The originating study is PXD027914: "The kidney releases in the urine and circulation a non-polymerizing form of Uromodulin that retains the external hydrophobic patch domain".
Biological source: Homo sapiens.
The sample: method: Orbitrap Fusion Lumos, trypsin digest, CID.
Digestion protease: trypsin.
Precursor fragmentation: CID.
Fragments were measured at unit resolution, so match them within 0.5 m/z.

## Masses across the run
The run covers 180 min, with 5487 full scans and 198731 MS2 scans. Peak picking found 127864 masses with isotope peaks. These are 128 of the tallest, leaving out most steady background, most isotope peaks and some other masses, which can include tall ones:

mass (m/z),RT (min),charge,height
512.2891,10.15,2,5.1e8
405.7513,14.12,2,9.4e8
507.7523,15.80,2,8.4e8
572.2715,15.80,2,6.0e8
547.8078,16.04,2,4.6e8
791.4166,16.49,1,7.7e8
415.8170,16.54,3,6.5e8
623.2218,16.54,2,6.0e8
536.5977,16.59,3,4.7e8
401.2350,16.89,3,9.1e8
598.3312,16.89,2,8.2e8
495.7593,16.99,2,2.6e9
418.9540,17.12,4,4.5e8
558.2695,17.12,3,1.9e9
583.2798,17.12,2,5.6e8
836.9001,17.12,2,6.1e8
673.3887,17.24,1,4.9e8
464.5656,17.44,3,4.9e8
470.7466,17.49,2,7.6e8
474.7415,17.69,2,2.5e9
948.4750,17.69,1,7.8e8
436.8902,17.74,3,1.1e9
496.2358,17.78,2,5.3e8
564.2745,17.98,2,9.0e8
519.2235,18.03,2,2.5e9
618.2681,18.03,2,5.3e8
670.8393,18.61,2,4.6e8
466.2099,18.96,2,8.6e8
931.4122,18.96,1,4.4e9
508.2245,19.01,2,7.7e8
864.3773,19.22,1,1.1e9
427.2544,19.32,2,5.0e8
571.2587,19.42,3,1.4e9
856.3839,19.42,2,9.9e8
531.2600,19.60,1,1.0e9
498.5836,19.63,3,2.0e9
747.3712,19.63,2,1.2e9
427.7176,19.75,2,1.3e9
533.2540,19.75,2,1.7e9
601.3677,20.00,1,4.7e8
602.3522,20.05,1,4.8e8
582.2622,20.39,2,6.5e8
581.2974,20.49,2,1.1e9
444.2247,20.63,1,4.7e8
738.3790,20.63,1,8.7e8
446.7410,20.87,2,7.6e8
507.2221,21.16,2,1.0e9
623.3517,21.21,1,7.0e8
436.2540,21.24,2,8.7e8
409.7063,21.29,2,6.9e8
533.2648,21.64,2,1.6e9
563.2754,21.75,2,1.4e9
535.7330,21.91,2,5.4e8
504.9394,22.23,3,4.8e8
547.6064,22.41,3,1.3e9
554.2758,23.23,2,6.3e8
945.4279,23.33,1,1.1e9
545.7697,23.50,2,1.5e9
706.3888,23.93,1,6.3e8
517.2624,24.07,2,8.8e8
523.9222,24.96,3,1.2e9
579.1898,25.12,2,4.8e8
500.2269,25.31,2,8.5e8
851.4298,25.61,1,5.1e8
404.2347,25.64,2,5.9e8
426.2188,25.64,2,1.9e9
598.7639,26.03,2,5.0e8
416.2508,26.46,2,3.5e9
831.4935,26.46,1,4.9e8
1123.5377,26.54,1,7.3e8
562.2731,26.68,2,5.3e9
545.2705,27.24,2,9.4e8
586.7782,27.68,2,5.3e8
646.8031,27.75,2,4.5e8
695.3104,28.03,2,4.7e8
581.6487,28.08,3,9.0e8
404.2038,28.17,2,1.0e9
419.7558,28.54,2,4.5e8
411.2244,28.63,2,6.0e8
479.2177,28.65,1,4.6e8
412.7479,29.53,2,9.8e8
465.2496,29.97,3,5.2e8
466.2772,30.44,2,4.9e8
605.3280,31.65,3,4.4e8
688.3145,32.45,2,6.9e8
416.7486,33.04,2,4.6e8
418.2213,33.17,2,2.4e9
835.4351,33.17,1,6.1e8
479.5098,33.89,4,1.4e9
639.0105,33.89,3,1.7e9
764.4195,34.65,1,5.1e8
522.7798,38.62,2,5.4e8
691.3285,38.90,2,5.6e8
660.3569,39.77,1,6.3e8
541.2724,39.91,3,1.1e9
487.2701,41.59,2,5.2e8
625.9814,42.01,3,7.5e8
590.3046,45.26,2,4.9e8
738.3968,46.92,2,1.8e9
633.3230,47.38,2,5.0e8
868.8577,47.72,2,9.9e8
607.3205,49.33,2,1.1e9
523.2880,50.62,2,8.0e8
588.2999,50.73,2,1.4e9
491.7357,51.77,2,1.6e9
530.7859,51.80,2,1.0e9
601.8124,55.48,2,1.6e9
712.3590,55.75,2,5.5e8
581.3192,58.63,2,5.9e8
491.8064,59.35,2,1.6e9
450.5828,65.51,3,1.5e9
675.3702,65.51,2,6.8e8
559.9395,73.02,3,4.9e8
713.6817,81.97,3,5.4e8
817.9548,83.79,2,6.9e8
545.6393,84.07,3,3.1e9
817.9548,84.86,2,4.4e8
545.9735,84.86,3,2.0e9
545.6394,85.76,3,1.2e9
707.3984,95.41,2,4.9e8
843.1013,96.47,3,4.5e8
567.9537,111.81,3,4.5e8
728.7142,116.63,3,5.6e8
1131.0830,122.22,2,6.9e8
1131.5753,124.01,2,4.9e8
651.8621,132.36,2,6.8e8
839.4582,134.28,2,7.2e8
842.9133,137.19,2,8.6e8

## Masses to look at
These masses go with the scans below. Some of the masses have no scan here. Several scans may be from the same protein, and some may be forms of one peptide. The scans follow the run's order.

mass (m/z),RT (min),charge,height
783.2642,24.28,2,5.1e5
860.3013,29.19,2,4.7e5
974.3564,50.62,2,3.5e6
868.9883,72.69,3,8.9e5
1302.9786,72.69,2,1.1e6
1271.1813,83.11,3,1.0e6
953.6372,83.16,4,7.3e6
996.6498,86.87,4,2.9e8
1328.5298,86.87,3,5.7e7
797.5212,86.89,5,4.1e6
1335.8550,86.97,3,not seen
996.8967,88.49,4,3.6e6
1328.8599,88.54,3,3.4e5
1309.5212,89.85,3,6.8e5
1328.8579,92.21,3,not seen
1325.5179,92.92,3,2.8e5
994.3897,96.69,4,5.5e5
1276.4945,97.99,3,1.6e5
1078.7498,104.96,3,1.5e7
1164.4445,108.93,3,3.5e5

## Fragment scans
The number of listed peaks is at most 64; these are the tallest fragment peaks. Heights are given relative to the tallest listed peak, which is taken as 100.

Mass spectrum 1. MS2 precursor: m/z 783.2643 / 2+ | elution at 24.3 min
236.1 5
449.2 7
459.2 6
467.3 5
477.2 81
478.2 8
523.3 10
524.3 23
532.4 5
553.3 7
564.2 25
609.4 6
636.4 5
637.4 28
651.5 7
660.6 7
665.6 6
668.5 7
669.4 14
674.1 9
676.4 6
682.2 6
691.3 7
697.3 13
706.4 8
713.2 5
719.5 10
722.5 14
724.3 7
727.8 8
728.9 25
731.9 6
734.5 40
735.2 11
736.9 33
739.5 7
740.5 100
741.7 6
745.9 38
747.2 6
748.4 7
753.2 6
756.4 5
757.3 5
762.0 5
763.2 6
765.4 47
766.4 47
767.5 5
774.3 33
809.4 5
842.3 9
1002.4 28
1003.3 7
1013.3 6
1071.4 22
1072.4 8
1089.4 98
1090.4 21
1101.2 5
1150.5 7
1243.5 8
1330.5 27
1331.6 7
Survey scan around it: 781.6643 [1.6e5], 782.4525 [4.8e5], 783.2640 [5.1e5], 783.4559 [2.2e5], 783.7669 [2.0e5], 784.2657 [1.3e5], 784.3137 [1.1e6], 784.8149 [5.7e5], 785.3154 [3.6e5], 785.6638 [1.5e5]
First choice: GDGWHC[Carbamidomethyl]EC[Carbamidomethyl]SPGSC[Carbamidomethyl]G
Posterior probability: 0.99
Fragment matches: 236.1: y2, 477.2: y5, 564.2: y6, 724.3: y7, 1013.3: y9, 1150.5: y10, 697.3: y12 2+, 553.3: b5, 713.2: b6, 842.3: b7, 1002.4: b8, 1089.4: b9, 1243.5: b11, 1330.5: b12, 459.2: y5-H2O, 1071.4: b9-H2O, 745.9: b13 2+ or y13-H2O 2+, 774.3: precursor-H2O 2+, 478.2: y5 13C, 1003.3: b8 13C, 1072.4: b9-H2O 13C, 1090.4: b9 13C, 1331.6: b12 13C

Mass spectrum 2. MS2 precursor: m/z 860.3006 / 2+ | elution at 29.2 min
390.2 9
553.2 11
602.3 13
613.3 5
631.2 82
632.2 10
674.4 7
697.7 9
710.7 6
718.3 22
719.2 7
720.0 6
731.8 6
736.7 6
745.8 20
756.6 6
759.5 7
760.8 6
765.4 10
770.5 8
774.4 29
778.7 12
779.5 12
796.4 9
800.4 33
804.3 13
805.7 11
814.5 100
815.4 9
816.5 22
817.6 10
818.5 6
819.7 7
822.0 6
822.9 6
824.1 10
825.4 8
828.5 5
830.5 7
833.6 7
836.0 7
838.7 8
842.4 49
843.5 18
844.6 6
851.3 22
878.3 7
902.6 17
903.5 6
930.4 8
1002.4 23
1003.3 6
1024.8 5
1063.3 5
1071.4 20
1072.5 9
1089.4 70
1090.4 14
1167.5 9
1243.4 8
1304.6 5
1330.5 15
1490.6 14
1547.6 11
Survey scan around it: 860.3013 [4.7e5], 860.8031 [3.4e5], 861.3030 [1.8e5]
Compared with scan 1, this peptide measures about 154.07 Da heavier. The peaks in common include that scan's b5, b7, b8, b9, b11 and b12. Moved by the same mass: that scan's y2 to 390.2 (y4 here), y5 to 631.2 (y7 here), y6 to 718.3 (y8 here), y7 to 878.3 (y9 here), y9 to 1167.5 (y11 here).
First choice: GDGWHC[Carbamidomethyl]EC[Carbamidomethyl]SPGSC[Carbamidomethyl]GPG
Posterior probability: 0.99
Fragment matches: 390.2: y4, 631.2: y7, 718.3: y8, 878.3: y9, 1167.5: y11, 1304.6: y12, 553.2: b5, 842.4: b7, 1002.4: b8, 1089.4: b9, 1243.4: b11, 1330.5: b12, 613.3: y7-H2O, 1071.4: b9-H2O, 745.8: y13 2+ or b13 2+, 765.4: y14-H2O 2+ or b14-H2O 2+, 774.4: y14 2+ or b14 2+, 1490.6: y13 or b13, 1547.6: y14 or b14, 851.3: precursor-H2O 2+, 632.2: y7 13C, 719.2: y8 13C, 843.5: b7 13C, 1003.3: b8 13C, 1072.5: b9-H2O 13C, 1090.4: b9 13C

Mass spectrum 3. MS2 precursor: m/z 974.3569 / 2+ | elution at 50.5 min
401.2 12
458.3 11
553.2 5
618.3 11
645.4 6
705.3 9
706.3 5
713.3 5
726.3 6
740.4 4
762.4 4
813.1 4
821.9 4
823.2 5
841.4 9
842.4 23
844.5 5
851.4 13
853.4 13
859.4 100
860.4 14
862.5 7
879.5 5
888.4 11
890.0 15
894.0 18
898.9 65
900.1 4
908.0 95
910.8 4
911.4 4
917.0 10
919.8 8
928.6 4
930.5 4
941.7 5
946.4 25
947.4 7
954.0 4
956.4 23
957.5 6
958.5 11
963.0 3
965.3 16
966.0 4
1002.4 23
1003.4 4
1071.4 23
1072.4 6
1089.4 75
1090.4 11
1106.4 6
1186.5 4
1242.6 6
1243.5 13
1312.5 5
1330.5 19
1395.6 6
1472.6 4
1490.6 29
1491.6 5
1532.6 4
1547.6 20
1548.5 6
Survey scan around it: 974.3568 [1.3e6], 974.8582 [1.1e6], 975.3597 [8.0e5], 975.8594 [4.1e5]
Compared with scan 2, this peptide measures about 228.11 Da heavier. Recurring here: that scan's b5, b7, b8, b9, b11 and b12. Shifted by that mass: scan 2's y4 to 618.3 (y6 here), y7 to 859.4 (y9 here), y8 to 946.4 (y10 here), y9 to 1106.4 (y11 here), y11 to 1395.6 (y13 here).
First choice: GDGWHC[Carbamidomethyl]EC[Carbamidomethyl]SPGSC[Carbamidomethyl]GPGLD
Posterior probability: 0.99
Fragment matches: 401.2: y4, 458.3: y5, 618.3: y6, 705.3: y7, 762.4: y8, 859.4: y9, 946.4: y10, 1106.4: y11, 1395.6: y13, 1532.6: y14, 888.4: y16 2+, 553.2: b5, 713.3: b6, 842.4: b7, 1002.4: b8, 1089.4: b9, 1186.5: b10, 1243.5: b11, 1330.5: b12, 1490.6: b13, 1547.6: b14, 908.0: b17 2+, 841.4: y9-H2O, 1071.4: b9-H2O, 1312.5: b12-H2O, 1472.6: b13-H2O, 898.9: b17-H2O 2+, 965.3: precursor-H2O 2+, 706.3: y7 13C, 860.4: y9 13C, 947.4: y10 13C, 1003.4: b8 13C, 1072.4: b9-H2O 13C, 1090.4: b9 13C, 1491.6: b13 13C, 1548.5: b14 13C

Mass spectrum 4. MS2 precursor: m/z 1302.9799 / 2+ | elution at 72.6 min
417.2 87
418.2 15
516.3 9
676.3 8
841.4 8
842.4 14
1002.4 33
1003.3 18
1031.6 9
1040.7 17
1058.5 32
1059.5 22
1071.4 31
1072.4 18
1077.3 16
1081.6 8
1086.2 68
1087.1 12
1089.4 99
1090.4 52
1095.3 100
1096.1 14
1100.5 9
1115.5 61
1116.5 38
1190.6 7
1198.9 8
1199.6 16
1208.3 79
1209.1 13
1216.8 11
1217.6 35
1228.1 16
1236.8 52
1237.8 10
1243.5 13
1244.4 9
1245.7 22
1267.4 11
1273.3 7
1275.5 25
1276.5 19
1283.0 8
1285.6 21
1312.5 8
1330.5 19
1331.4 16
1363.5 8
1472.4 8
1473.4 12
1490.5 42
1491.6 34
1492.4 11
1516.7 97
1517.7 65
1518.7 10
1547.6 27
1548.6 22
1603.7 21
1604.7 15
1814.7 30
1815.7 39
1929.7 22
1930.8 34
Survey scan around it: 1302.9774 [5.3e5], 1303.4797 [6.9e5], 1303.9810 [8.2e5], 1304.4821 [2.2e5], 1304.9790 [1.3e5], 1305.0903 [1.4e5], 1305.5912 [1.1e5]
Against scan 3, the neutral mass is about 657.25 Da heavier. Recurring here: that scan's b7, b8, b9, b11, b12, b13 and b14. Moved by the same mass: scan 3's y4 to 1058.5 (y10 here), y5 to 1115.5 (y11 here), y6 to 1275.5 (y12 here), y9 to 1516.7 (y15 here), y10 to 1603.7 (y16 here).
First choice: GDGWHC[Carbamidomethyl]EC[Carbamidomethyl]SPGSC[Carbamidomethyl]GPGLDC[Carbamidomethyl]VPEGD
Posterior probability: 0.99
Fragment matches: 417.2: y4, 516.3: y5, 676.3: y6, 1058.5: y10, 1115.5: y11, 1275.5: y12, 1516.7: y15, 1603.7: y16, 842.4: b7, 1002.4: b8, 1089.4: b9, 1243.5: b11, 1330.5: b12, 1490.5: b13, 1547.6: b14, 1814.7: b17, 1929.7: b18, 1071.4: b9-H2O, 1312.5: b12-H2O, 1472.4: b13-H2O, 1095.3: y20 2+ or b20 2+, 418.2: y4 13C, 1003.3: b8 13C, 1059.5: y10 13C, 1072.4: b9-H2O 13C, 1090.4: b9 13C, 1116.5: y11 13C, 1244.4: b11 13C, 1276.5: y12 13C, 1331.4: b12 13C, 1491.6: b13 13C, 1517.7: y15 13C, 1548.6: b14 13C, 1604.7: y16 13C, 1815.7: b17 13C

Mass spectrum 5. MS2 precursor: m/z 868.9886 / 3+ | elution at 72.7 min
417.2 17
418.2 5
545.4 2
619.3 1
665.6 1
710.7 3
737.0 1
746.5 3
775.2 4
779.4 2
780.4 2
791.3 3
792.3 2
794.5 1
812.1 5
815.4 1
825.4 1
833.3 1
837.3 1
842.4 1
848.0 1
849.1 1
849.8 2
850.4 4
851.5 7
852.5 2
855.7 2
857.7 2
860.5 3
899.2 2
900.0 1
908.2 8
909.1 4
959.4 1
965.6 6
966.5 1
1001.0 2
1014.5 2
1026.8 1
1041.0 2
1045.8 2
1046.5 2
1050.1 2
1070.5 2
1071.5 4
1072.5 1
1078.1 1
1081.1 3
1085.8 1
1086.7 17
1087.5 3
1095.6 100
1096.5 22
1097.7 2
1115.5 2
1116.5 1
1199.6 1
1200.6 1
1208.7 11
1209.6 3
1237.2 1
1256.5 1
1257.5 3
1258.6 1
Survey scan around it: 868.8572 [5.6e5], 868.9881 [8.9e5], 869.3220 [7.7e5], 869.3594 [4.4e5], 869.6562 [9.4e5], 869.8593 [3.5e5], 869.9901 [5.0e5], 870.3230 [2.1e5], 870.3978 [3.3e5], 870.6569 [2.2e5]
First choice: GDGWHC[Carbamidomethyl]EC[Carbamidomethyl]SPGSC[Carbamidomethyl]GPGLDC[Carbamidomethyl]VPEGD
Posterior probability: 0.90
Fragment matches: 417.2: y4, 791.3: y7, 1095.6: y20 2+, 545.4: b9 2+, 851.5: b16 2+, 965.6: b18 2+, 1257.5: y12-H2O, 1086.7: y20-H2O 2+ or b20-NH3 2+, 418.2: y4 13C, 792.3: y7 13C, 1258.6: y12-H2O 13C

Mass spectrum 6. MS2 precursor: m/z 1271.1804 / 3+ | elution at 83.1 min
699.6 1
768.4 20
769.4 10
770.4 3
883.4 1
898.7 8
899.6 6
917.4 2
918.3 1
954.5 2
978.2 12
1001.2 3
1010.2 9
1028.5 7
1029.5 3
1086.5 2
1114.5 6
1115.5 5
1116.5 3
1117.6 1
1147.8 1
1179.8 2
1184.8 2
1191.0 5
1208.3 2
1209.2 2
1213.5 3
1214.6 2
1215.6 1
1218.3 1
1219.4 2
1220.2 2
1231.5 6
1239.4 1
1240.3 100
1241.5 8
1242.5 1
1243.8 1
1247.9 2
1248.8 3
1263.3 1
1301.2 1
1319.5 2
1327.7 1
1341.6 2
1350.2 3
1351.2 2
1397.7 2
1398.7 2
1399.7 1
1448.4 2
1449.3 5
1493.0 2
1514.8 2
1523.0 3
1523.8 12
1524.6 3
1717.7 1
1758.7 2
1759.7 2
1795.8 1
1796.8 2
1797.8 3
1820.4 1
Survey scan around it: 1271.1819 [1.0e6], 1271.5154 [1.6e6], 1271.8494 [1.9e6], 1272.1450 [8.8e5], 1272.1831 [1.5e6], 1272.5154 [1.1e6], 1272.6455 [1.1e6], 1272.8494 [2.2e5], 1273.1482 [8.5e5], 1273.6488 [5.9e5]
First choice: GWHC[Carbamidomethyl]EC[Carbamidomethyl]SPGSC[Carbamidomethyl]GPGLDC[Carbamidomethyl]VPEGDALVC[Carbamidomethyl]ADPC[Carbamidomethyl]QAHR
Posterior probability: 0.90
Fragment matches: 768.4: y6, 1114.5: y9, 1213.5: y10, 898.7: y16 2+, 1219.4: y22 2+, 1247.9: y23 2+, 1448.4: y27 2+, 1523.0: b28 2+, 769.4: y6 13C, 1115.5: y9 13C, 1214.6: y10 13C

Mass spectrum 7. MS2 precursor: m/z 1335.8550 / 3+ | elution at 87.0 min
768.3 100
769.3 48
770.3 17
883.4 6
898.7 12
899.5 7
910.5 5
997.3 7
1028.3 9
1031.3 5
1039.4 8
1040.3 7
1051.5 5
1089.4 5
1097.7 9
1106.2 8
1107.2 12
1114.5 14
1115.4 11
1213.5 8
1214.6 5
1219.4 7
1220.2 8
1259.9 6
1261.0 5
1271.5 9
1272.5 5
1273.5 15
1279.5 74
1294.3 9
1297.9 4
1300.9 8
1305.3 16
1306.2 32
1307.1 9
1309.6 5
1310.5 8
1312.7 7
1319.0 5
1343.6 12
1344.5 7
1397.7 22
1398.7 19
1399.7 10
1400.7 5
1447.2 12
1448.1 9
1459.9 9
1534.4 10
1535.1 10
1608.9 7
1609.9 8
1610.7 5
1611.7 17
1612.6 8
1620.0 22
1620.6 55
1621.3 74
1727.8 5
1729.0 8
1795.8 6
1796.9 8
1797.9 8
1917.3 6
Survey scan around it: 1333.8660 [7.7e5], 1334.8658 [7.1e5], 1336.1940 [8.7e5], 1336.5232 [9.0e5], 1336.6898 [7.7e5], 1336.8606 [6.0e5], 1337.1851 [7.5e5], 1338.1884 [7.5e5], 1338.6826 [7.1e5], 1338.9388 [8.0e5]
First choice: unknown

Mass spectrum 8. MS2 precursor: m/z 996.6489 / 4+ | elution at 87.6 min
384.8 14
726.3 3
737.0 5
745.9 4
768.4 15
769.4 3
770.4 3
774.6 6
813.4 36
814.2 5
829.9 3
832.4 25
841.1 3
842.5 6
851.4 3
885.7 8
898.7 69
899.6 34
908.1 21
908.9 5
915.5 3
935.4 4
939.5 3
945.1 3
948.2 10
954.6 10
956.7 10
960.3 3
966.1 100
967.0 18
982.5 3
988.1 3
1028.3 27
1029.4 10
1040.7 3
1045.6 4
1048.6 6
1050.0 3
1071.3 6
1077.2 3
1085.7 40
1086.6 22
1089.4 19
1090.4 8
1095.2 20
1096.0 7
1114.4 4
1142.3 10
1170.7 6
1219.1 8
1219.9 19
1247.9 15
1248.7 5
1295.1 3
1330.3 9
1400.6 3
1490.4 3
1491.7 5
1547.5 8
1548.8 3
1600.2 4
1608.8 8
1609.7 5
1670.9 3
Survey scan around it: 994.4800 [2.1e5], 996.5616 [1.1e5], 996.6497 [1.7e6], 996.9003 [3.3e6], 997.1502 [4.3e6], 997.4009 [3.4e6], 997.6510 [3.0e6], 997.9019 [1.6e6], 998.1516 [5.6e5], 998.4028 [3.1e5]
Relative to scan 6, this peptide measures about 172.05 Da heavier. Recurring here: scan 6's y6, y9, y16 2+, y22 2+ and y23 2+. Moved by the same mass, divided by the ion's charge: scan 6's b28 2+ to 1608.8 (b30 2+ here).
First choice: GDGWHC[Carbamidomethyl]EC[Carbamidomethyl]SPGSC[Carbamidomethyl]GPGLDC[Carbamidomethyl]VPEGDALVC[Carbamidomethyl]ADPC[Carbamidomethyl]QAHR
Posterior probability: 0.90
Fragment matches: 768.4: y6, 384.8: y6 2+, 954.6: y8, 1114.4: y9, 898.7: y16 2+, 948.2: y17 2+, 1028.3: y18 2+, 1085.7: y19 2+, 1142.3: y20 2+, 1170.7: y21 2+, 1219.1: y22 2+, 813.4: y22 3+, 1247.9: y23 2+, 832.4: y23 3+, 885.7: y24 3+, 1491.7: y28 2+, 1089.4: b9, 1330.3: b12, 1490.4: b13, 745.9: b13 2+, 1547.5: b14, 851.4: b16 2+, 908.1: b17 2+, 1045.6: b19 2+, 1095.2: b20 2+, 1608.8: b30 2+, 1071.3: b9-H2O, 956.7: b18-H2O 2+, 769.4: y6 13C, 1090.4: b9 13C

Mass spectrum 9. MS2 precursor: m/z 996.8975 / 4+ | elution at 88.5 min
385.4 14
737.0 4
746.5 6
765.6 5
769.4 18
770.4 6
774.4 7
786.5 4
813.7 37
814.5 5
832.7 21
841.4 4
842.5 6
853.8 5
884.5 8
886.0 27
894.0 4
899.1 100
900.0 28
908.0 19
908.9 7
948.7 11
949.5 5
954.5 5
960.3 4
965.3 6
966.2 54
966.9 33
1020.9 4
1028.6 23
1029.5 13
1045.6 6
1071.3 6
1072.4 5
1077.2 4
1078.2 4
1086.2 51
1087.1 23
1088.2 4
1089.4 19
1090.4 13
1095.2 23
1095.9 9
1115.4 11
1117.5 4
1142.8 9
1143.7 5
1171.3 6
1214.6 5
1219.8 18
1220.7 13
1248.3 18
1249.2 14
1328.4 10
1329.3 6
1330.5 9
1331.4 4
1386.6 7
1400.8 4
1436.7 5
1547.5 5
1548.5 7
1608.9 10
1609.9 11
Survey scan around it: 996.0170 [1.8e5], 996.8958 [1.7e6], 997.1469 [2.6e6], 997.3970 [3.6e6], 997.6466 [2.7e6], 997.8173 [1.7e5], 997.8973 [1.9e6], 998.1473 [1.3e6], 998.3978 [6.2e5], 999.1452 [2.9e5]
Against scan 8, this peptide measures about 0.99 Da heavier. Shared peaks include scan 8's b30 2+, y16 2+, y18 2+, y20 2+, y22 3+, y23 2+, y23 3+ and y24 3+.
First choice: GDGWHC[Carbamidomethyl]EC[Carbamidomethyl]SPGSC[Carbamidomethyl]GPGLDC[Carbamidomethyl]VPEGDALVC[Carbamidomethyl]ADPC[Carbamidomethyl]Q[Deamidated]AHR
Posterior probability: 0.85
Other contenders: something else (prob. 0.15)
Fragment matches: 769.4: y6, 385.4: y6 2+, 884.5: y7, 1115.4: y9, 1214.6: y10, 899.1: y16 2+, 948.7: y17 2+, 1028.6: y18 2+, 1086.2: y19 2+, 1142.8: y20 2+, 1171.3: y21 2+, 1219.8: y22 2+, 813.7: y22 3+, 1248.3: y23 2+, 832.7: y23 3+, 1328.4: y24 2+, 886.0: y24 3+, 966.2: y27 3+, 1089.4: b9, 1330.5: b12, 1547.5: b14, 774.4: b14 2+, 908.0: b17 2+, 965.3: b18 2+, 1045.6: b19 2+, 1095.2: b20 2+, 1608.9: b30 2+, 1071.3: b9-H2O, 770.4: y6 13C, 1072.4: b9-H2O 13C, 1090.4: b9 13C, 1331.4: b12 13C

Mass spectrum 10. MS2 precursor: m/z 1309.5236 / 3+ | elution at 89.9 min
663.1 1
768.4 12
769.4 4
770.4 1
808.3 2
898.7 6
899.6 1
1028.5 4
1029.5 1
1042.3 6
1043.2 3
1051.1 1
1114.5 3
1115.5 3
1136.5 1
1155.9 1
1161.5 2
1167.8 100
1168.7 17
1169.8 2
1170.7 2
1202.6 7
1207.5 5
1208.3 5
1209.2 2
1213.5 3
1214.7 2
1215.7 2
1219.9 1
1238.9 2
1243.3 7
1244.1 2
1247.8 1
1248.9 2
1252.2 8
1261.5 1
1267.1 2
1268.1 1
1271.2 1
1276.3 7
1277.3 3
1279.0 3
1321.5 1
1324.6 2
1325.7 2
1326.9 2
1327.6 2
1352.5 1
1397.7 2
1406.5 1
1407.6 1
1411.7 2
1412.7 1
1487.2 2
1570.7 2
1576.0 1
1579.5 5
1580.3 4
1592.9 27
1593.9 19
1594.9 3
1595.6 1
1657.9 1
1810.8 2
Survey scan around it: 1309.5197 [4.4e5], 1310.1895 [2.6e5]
Compared with scan 8, the neutral mass is about 57.02 Da lighter. Shared peaks include that scan's y6, y9 and y16 2+.
First choice: DGWHC[Carbamidomethyl]EC[Carbamidomethyl]SPGSC[Carbamidomethyl]GPGLDC[Carbamidomethyl]VPEGDALVC[Carbamidomethyl]ADPC[Carbamidomethyl]QAHR
Posterior probability: 0.90
Fragment matches: 768.4: y6, 1114.5: y9, 1213.5: y10, 1397.7: y12, 898.7: y16 2+, 1208.3: b22 2+, 769.4: y6 13C, 1115.5: y9 13C, 1214.7: y10 13C

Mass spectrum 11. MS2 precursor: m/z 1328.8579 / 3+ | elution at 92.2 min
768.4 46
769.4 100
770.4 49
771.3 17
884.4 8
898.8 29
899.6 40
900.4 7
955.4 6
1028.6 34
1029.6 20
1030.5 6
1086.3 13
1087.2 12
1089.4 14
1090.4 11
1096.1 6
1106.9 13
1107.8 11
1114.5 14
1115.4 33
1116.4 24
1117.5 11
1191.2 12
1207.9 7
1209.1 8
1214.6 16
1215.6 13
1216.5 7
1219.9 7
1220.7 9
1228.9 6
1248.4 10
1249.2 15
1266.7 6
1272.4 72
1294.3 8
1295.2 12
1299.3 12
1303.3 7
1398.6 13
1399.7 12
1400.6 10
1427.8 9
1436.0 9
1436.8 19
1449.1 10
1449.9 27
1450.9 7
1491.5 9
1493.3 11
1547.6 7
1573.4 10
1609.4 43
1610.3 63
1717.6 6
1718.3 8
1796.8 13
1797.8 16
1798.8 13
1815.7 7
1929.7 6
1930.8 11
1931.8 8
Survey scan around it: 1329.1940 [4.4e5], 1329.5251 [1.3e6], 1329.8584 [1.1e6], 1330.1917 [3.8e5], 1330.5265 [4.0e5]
First choice: GDGWHC[Carbamidomethyl]EC[Carbamidomethyl]SPGSC[Carbamidomethyl]GPGLDC[Carbamidomethyl]VPEGDALVC[Carbamidomethyl]ADPC[Carbamidomethyl]Q[Deamidated]AHR
Posterior probability: 0.40
Other contenders: something else (prob. 0.60)
Fragment matches: 769.4: y6, 884.4: y7, 955.4: y8, 1115.4: y9, 1214.6: y10, 1398.6: y12, 1796.8: y16, 1028.6: y18 2+, 1248.4: y23 2+, 1449.1: y27 2+, 1089.4: b9, 1547.6: b14, 1929.7: b18, 1207.9: b22 2+, 1294.3: b24 2+, 1436.0: b27 2+, 770.4: y6 13C, 1090.4: b9 13C, 1116.4: y9 13C, 1215.6: y10 13C, 1399.7: y12 13C, 1797.8: y16 13C

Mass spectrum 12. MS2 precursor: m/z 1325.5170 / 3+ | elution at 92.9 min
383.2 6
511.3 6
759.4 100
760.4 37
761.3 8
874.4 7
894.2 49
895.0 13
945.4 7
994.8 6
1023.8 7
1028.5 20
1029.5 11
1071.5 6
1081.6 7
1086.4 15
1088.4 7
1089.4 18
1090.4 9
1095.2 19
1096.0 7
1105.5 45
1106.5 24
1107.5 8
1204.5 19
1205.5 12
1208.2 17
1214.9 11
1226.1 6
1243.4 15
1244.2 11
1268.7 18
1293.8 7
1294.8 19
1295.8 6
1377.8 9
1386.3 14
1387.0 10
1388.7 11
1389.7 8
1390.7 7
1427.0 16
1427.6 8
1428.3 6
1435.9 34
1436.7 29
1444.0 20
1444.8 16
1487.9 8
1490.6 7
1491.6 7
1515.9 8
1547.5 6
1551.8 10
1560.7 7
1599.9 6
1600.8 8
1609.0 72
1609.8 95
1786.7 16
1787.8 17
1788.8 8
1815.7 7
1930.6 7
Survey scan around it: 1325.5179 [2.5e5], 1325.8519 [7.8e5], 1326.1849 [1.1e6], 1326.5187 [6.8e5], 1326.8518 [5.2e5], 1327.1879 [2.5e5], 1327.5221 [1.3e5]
First choice: GDGWHC[Carbamidomethyl]EC[Carbamidomethyl]SPGSC[Carbamidomethyl]GPGLDC[Carbamidomethyl]VPEGDALVC[Carbamidomethyl]ADPC[Trioxidation]QAHR
Posterior probability: 0.40
Other contenders: something else (prob. 0.60)
Fragment matches: 383.2: y3, 511.3: y4, 759.4: y6, 874.4: y7, 945.4: y8, 1105.5: y9, 1204.5: y10, 1388.7: y12, 1560.7: y14, 894.2: y16 2+, 1023.8: y18 2+, 1214.9: y22 2+, 1444.0: y27 2+, 1089.4: b9, 1490.6: b13, 1547.5: b14, 1095.2: b20 2+, 1208.2: b22 2+, 1435.9: b27 2+, 1515.9: b28 2+, 1609.0: b30 2+, 1071.5: b9-H2O, 1243.4: b11 or y23 2+, 1386.3: b26 2+ or y26-H2O 2+, 1786.7: y16 or a17, 760.4: y6 13C, 1090.4: b9 13C, 1106.5: y9 13C, 1205.5: y10 13C, 1389.7: y12 13C, 1491.6: b13 13C

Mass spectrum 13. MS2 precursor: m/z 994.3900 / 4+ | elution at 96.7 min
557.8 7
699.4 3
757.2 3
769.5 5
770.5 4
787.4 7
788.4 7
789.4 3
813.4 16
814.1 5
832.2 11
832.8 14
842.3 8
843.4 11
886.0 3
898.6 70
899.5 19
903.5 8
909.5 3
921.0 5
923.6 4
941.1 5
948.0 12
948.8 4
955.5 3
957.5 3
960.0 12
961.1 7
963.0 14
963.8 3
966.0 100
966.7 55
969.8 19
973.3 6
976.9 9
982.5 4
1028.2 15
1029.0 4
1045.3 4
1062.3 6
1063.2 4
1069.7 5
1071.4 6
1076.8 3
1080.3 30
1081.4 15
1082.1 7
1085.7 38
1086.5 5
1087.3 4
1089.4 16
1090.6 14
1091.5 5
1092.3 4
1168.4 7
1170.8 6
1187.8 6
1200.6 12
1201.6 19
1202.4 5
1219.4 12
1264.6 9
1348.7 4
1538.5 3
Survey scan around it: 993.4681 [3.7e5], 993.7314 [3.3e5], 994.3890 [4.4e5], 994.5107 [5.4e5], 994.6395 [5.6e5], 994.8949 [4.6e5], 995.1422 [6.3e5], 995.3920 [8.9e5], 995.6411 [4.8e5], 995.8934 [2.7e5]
First choice: GDGWHC[Carbamidomethyl]EC[Trioxidation]SPGSC[Carbamidomethyl]GPGLDC[Carbamidomethyl]VPEGDALVC[Carbamidomethyl]ADPC[Carbamidomethyl]QAHR
Posterior probability: 0.35
Other contenders: something else (prob. 0.65)
Fragment matches: 557.8: y9 2+, 699.4: y12 2+, 898.6: y16 2+, 948.0: y17 2+, 1028.2: y18 2+, 1085.7: y19 2+, 1219.4: y22 2+, 813.4: y22 3+, 832.2: y23 3+, 966.0: y27 3+, 842.3: b7, 1080.3: b9, 1538.5: b14, 960.0: y27-H2O 3+, 1062.3: b9-H2O, 1063.2: b9-H2O 13C, 1081.4: b9 13C

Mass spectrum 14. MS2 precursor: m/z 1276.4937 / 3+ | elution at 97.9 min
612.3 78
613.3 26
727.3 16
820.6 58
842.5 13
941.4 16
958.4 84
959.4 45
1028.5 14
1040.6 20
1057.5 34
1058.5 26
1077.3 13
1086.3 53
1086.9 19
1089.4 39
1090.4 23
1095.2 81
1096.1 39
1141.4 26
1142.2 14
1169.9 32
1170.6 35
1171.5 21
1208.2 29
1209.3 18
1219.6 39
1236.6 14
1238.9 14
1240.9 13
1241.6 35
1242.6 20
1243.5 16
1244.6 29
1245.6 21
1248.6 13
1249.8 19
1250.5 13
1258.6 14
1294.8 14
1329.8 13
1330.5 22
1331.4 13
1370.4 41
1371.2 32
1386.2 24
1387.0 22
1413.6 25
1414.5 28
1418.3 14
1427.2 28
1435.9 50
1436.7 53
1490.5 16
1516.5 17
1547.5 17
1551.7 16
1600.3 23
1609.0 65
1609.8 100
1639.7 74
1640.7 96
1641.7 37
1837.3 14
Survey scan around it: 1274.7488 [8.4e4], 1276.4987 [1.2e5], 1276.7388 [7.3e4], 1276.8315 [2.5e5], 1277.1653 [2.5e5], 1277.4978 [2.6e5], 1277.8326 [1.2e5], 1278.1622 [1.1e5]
Compared with scan 8, this peptide measures about 156.11 Da lighter. The peaks in common include that scan's b9, b12, b13, b14, b20 2+ and b30 2+. Shifted by that mass, divided by the ion's charge: that scan's y6 to 612.3 (y5 here), y9 to 958.4 (y8 here), y16 2+ to 820.6 (y15 2+ here), y22 2+ to 1141.4 (y21 2+ here), y23 2+ to 1169.9 (y22 2+ here).
First choice: GDGWHC[Carbamidomethyl]EC[Carbamidomethyl]SPGSC[Carbamidomethyl]GPGLDC[Carbamidomethyl]VPEGDALVC[Carbamidomethyl]ADPC[Carbamidomethyl]QAH
Posterior probability: 0.90
Fragment matches: 612.3: y5, 727.3: y6, 958.4: y8, 1057.5: y9, 1170.6: y10, 1241.6: y11, 1639.7: y15, 820.6: y15 2+, 1141.4: y21 2+, 1169.9: y22 2+, 1249.8: y23 2+, 1370.4: y26 2+, 1219.6: y33 3+, 1089.4: b9, 1330.5: b12, 1490.5: b13, 1547.5: b14, 1095.2: b20 2+, 1208.2: b22 2+, 1236.6: b23 2+, 1329.8: b25 2+, 1386.2: b26 2+, 1435.9: b27 2+, 1609.0: b30 2+, 1413.6: y13 or y27 2+, 613.3: y5 13C, 959.4: y8 13C, 1058.5: y9 13C, 1090.4: b9 13C, 1171.5: y10 13C, 1242.6: y11 13C, 1331.4: b12 13C

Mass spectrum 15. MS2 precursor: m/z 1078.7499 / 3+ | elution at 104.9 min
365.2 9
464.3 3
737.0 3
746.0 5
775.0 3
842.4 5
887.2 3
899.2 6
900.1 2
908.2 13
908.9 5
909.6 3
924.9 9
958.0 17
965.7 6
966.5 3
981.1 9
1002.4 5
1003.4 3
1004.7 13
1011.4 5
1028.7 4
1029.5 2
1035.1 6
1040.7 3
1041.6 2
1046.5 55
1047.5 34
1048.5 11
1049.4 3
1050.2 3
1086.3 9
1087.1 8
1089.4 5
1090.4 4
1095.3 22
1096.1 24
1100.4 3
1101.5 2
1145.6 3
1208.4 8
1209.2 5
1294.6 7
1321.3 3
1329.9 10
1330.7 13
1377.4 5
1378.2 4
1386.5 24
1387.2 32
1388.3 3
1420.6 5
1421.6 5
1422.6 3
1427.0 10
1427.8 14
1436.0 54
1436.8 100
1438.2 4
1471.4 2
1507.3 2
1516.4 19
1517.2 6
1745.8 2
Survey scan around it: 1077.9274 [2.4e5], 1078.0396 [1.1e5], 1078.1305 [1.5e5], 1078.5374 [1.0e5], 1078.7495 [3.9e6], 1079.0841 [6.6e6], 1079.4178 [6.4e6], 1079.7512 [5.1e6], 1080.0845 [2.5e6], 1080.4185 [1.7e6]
Relative to scan 14, the neutral mass is about 593.23 Da lighter. Recurring here: that scan's b9, b12, b20 2+, b25 2+, b26 2+ and b27 2+. Moved by the same mass: scan 14's y8 to 365.2 (y3 here), y9 to 464.3 (y4 here), y15 to 1046.5 (y10 here).
First choice: GDGWHC[Carbamidomethyl]EC[Carbamidomethyl]SPGSC[Carbamidomethyl]GPGLDC[Carbamidomethyl]VPEGDALVC[Carbamidomethyl]AD
Posterior probability: 0.90
Fragment matches: 365.2: y3, 464.3: y4, 1046.5: y10, 1145.6: y11, 1420.6: y13, 842.4: b7, 1002.4: b8, 1089.4: b9, 1330.7: b12, 908.2: b17 2+, 965.7: b18 2+, 1095.3: b20 2+, 1329.9: b25 2+, 1386.5: b26 2+, 1436.0: b27 2+, 1086.3: b20-H2O 2+, 1003.4: b8 13C, 1047.5: y10 13C, 1090.4: b9 13C, 1421.6: y13 13C

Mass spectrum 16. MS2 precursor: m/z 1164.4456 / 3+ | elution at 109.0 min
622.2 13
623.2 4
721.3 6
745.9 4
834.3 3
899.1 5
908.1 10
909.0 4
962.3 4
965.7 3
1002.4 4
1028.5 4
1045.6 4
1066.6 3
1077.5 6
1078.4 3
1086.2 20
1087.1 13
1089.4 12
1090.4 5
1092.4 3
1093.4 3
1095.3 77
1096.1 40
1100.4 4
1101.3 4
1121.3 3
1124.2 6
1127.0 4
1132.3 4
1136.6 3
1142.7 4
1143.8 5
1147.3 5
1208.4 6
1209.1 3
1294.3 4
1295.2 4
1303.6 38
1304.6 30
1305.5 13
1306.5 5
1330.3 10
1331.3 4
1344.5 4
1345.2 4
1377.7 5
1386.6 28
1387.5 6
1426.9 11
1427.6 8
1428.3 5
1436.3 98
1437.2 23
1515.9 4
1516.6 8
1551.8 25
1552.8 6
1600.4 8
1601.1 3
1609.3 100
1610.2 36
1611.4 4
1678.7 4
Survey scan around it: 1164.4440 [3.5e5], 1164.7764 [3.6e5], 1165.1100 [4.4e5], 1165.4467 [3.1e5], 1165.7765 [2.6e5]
Compared with scan 15, this peptide measures about 257.09 Da heavier. Recurring here: scan 15's b8, b9, b17 2+ and b20 2+. Shifted by that mass: that scan's y3 to 622.2 (y5 here), y4 to 721.3 (y6 here), y10 to 1303.6 (y12 here).
First choice: GDGWHC[Carbamidomethyl]EC[Carbamidomethyl]SPGSC[Carbamidomethyl]GPGLDC[Carbamidomethyl]VPEGDALVC[Carbamidomethyl]ADPC[Carbamidomethyl]
Posterior probability: 0.90
Fragment matches: 622.2: y5, 721.3: y6, 834.3: y7, 1077.5: y10, 1303.6: y12, 1002.4: b8, 1089.4: b9, 745.9: b13 2+, 908.1: b17 2+, 1045.6: b19 2+, 1095.3: b20 2+, 623.2: y5 13C, 1078.4: y10 13C, 1090.4: b9 13C, 1304.6: y12 13C

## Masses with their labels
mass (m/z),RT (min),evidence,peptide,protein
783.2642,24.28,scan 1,GDGWHC[Carbamidomethyl]EC[Carbamidomethyl]SPGSC[Carbamidomethyl]G,UMOD
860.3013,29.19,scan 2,GDGWHC[Carbamidomethyl]EC[Carbamidomethyl]SPGSC[Carbamidomethyl]GPG,UMOD
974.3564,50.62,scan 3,GDGWHC[Carbamidomethyl]EC[Carbamidomethyl]SPGSC[Carbamidomethyl]GPGLD,UMOD
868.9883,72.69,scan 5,GDGWHC[Carbamidomethyl]EC[Carbamidomethyl]SPGSC[Carbamidomethyl]GPGLDC[Carbamidomethyl]VPEGD,UMOD
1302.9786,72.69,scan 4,GDGWHC[Carbamidomethyl]EC[Carbamidomethyl]SPGSC[Carbamidomethyl]GPGLDC[Carbamidomethyl]VPEGD,UMOD
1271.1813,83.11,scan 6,GWHC[Carbamidomethyl]EC[Carbamidomethyl]SPGSC[Carbamidomethyl]GPGLDC[Carbamidomethyl]VPEGDALVC[Carbamidomethyl]ADPC[Carbamidomethyl]QAHR,UMOD
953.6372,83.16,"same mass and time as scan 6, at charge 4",GWHC[Carbamidomethyl]EC[Carbamidomethyl]SPGSC[Carbamidomethyl]GPGLDC[Carbamidomethyl]VPEGDALVC[Carbamidomethyl]ADPC[Carbamidomethyl]QAHR,UMOD
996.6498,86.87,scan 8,GDGWHC[Carbamidomethyl]EC[Carbamidomethyl]SPGSC[Carbamidomethyl]GPGLDC[Carbamidomethyl]VPEGDALVC[Carbamidomethyl]ADPC[Carbamidomethyl]QAHR,UMOD
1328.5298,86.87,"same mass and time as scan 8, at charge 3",GDGWHC[Carbamidomethyl]EC[Carbamidomethyl]SPGSC[Carbamidomethyl]GPGLDC[Carbamidomethyl]VPEGDALVC[Carbamidomethyl]ADPC[Carbamidomethyl]QAHR,UMOD
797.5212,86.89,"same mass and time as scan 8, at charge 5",GDGWHC[Carbamidomethyl]EC[Carbamidomethyl]SPGSC[Carbamidomethyl]GPGLDC[Carbamidomethyl]VPEGDALVC[Carbamidomethyl]ADPC[Carbamidomethyl]QAHR,UMOD
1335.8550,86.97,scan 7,unassigned,-
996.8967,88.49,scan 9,GDGWHC[Carbamidomethyl]EC[Carbamidomethyl]SPGSC[Carbamidomethyl]GPGLDC[Carbamidomethyl]VPEGDALVC[Carbamidomethyl]ADPC[Carbamidomethyl]Q[Deamidated]AHR,UMOD
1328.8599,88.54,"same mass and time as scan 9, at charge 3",GDGWHC[Carbamidomethyl]EC[Carbamidomethyl]SPGSC[Carbamidomethyl]GPGLDC[Carbamidomethyl]VPEGDALVC[Carbamidomethyl]ADPC[Carbamidomethyl]Q[Deamidated]AHR,UMOD
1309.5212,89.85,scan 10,DGWHC[Carbamidomethyl]EC[Carbamidomethyl]SPGSC[Carbamidomethyl]GPGLDC[Carbamidomethyl]VPEGDALVC[Carbamidomethyl]ADPC[Carbamidomethyl]QAHR,UMOD
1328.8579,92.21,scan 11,GDGWHC[Carbamidomethyl]EC[Carbamidomethyl]SPGSC[Carbamidomethyl]GPGLDC[Carbamidomethyl]VPEGDALVC[Carbamidomethyl]ADPC[Carbamidomethyl]Q[Deamidated]AHR (only a guess),"UMOD, if the peptide is right"
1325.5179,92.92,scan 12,GDGWHC[Carbamidomethyl]EC[Carbamidomethyl]SPGSC[Carbamidomethyl]GPGLDC[Carbamidomethyl]VPEGDALVC[Carbamidomethyl]ADPC[Trioxidation]QAHR (only a guess),"UMOD, if the peptide is right"
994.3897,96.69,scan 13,GDGWHC[Carbamidomethyl]EC[Trioxidation]SPGSC[Carbamidomethyl]GPGLDC[Carbamidomethyl]VPEGDALVC[Carbamidomethyl]ADPC[Carbamidomethyl]QAHR (only a guess),"UMOD, if the peptide is right"
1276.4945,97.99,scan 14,GDGWHC[Carbamidomethyl]EC[Carbamidomethyl]SPGSC[Carbamidomethyl]GPGLDC[Carbamidomethyl]VPEGDALVC[Carbamidomethyl]ADPC[Carbamidomethyl]QAH,UMOD
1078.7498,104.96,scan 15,GDGWHC[Carbamidomethyl]EC[Carbamidomethyl]SPGSC[Carbamidomethyl]GPGLDC[Carbamidomethyl]VPEGDALVC[Carbamidomethyl]AD,UMOD
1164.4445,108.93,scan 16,GDGWHC[Carbamidomethyl]EC[Carbamidomethyl]SPGSC[Carbamidomethyl]GPGLDC[Carbamidomethyl]VPEGDALVC[Carbamidomethyl]ADPC[Carbamidomethyl],UMOD

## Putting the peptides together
- Scans 1, 2, 3, 4, 5, 6, 8, 9, 10, 14, 15 and 16: 10 peptides of Uromodulin (UMOD, P07911). These scans cover residues 143-178 of its 640 residues. Scans 11, 12 and 13 may belong here too.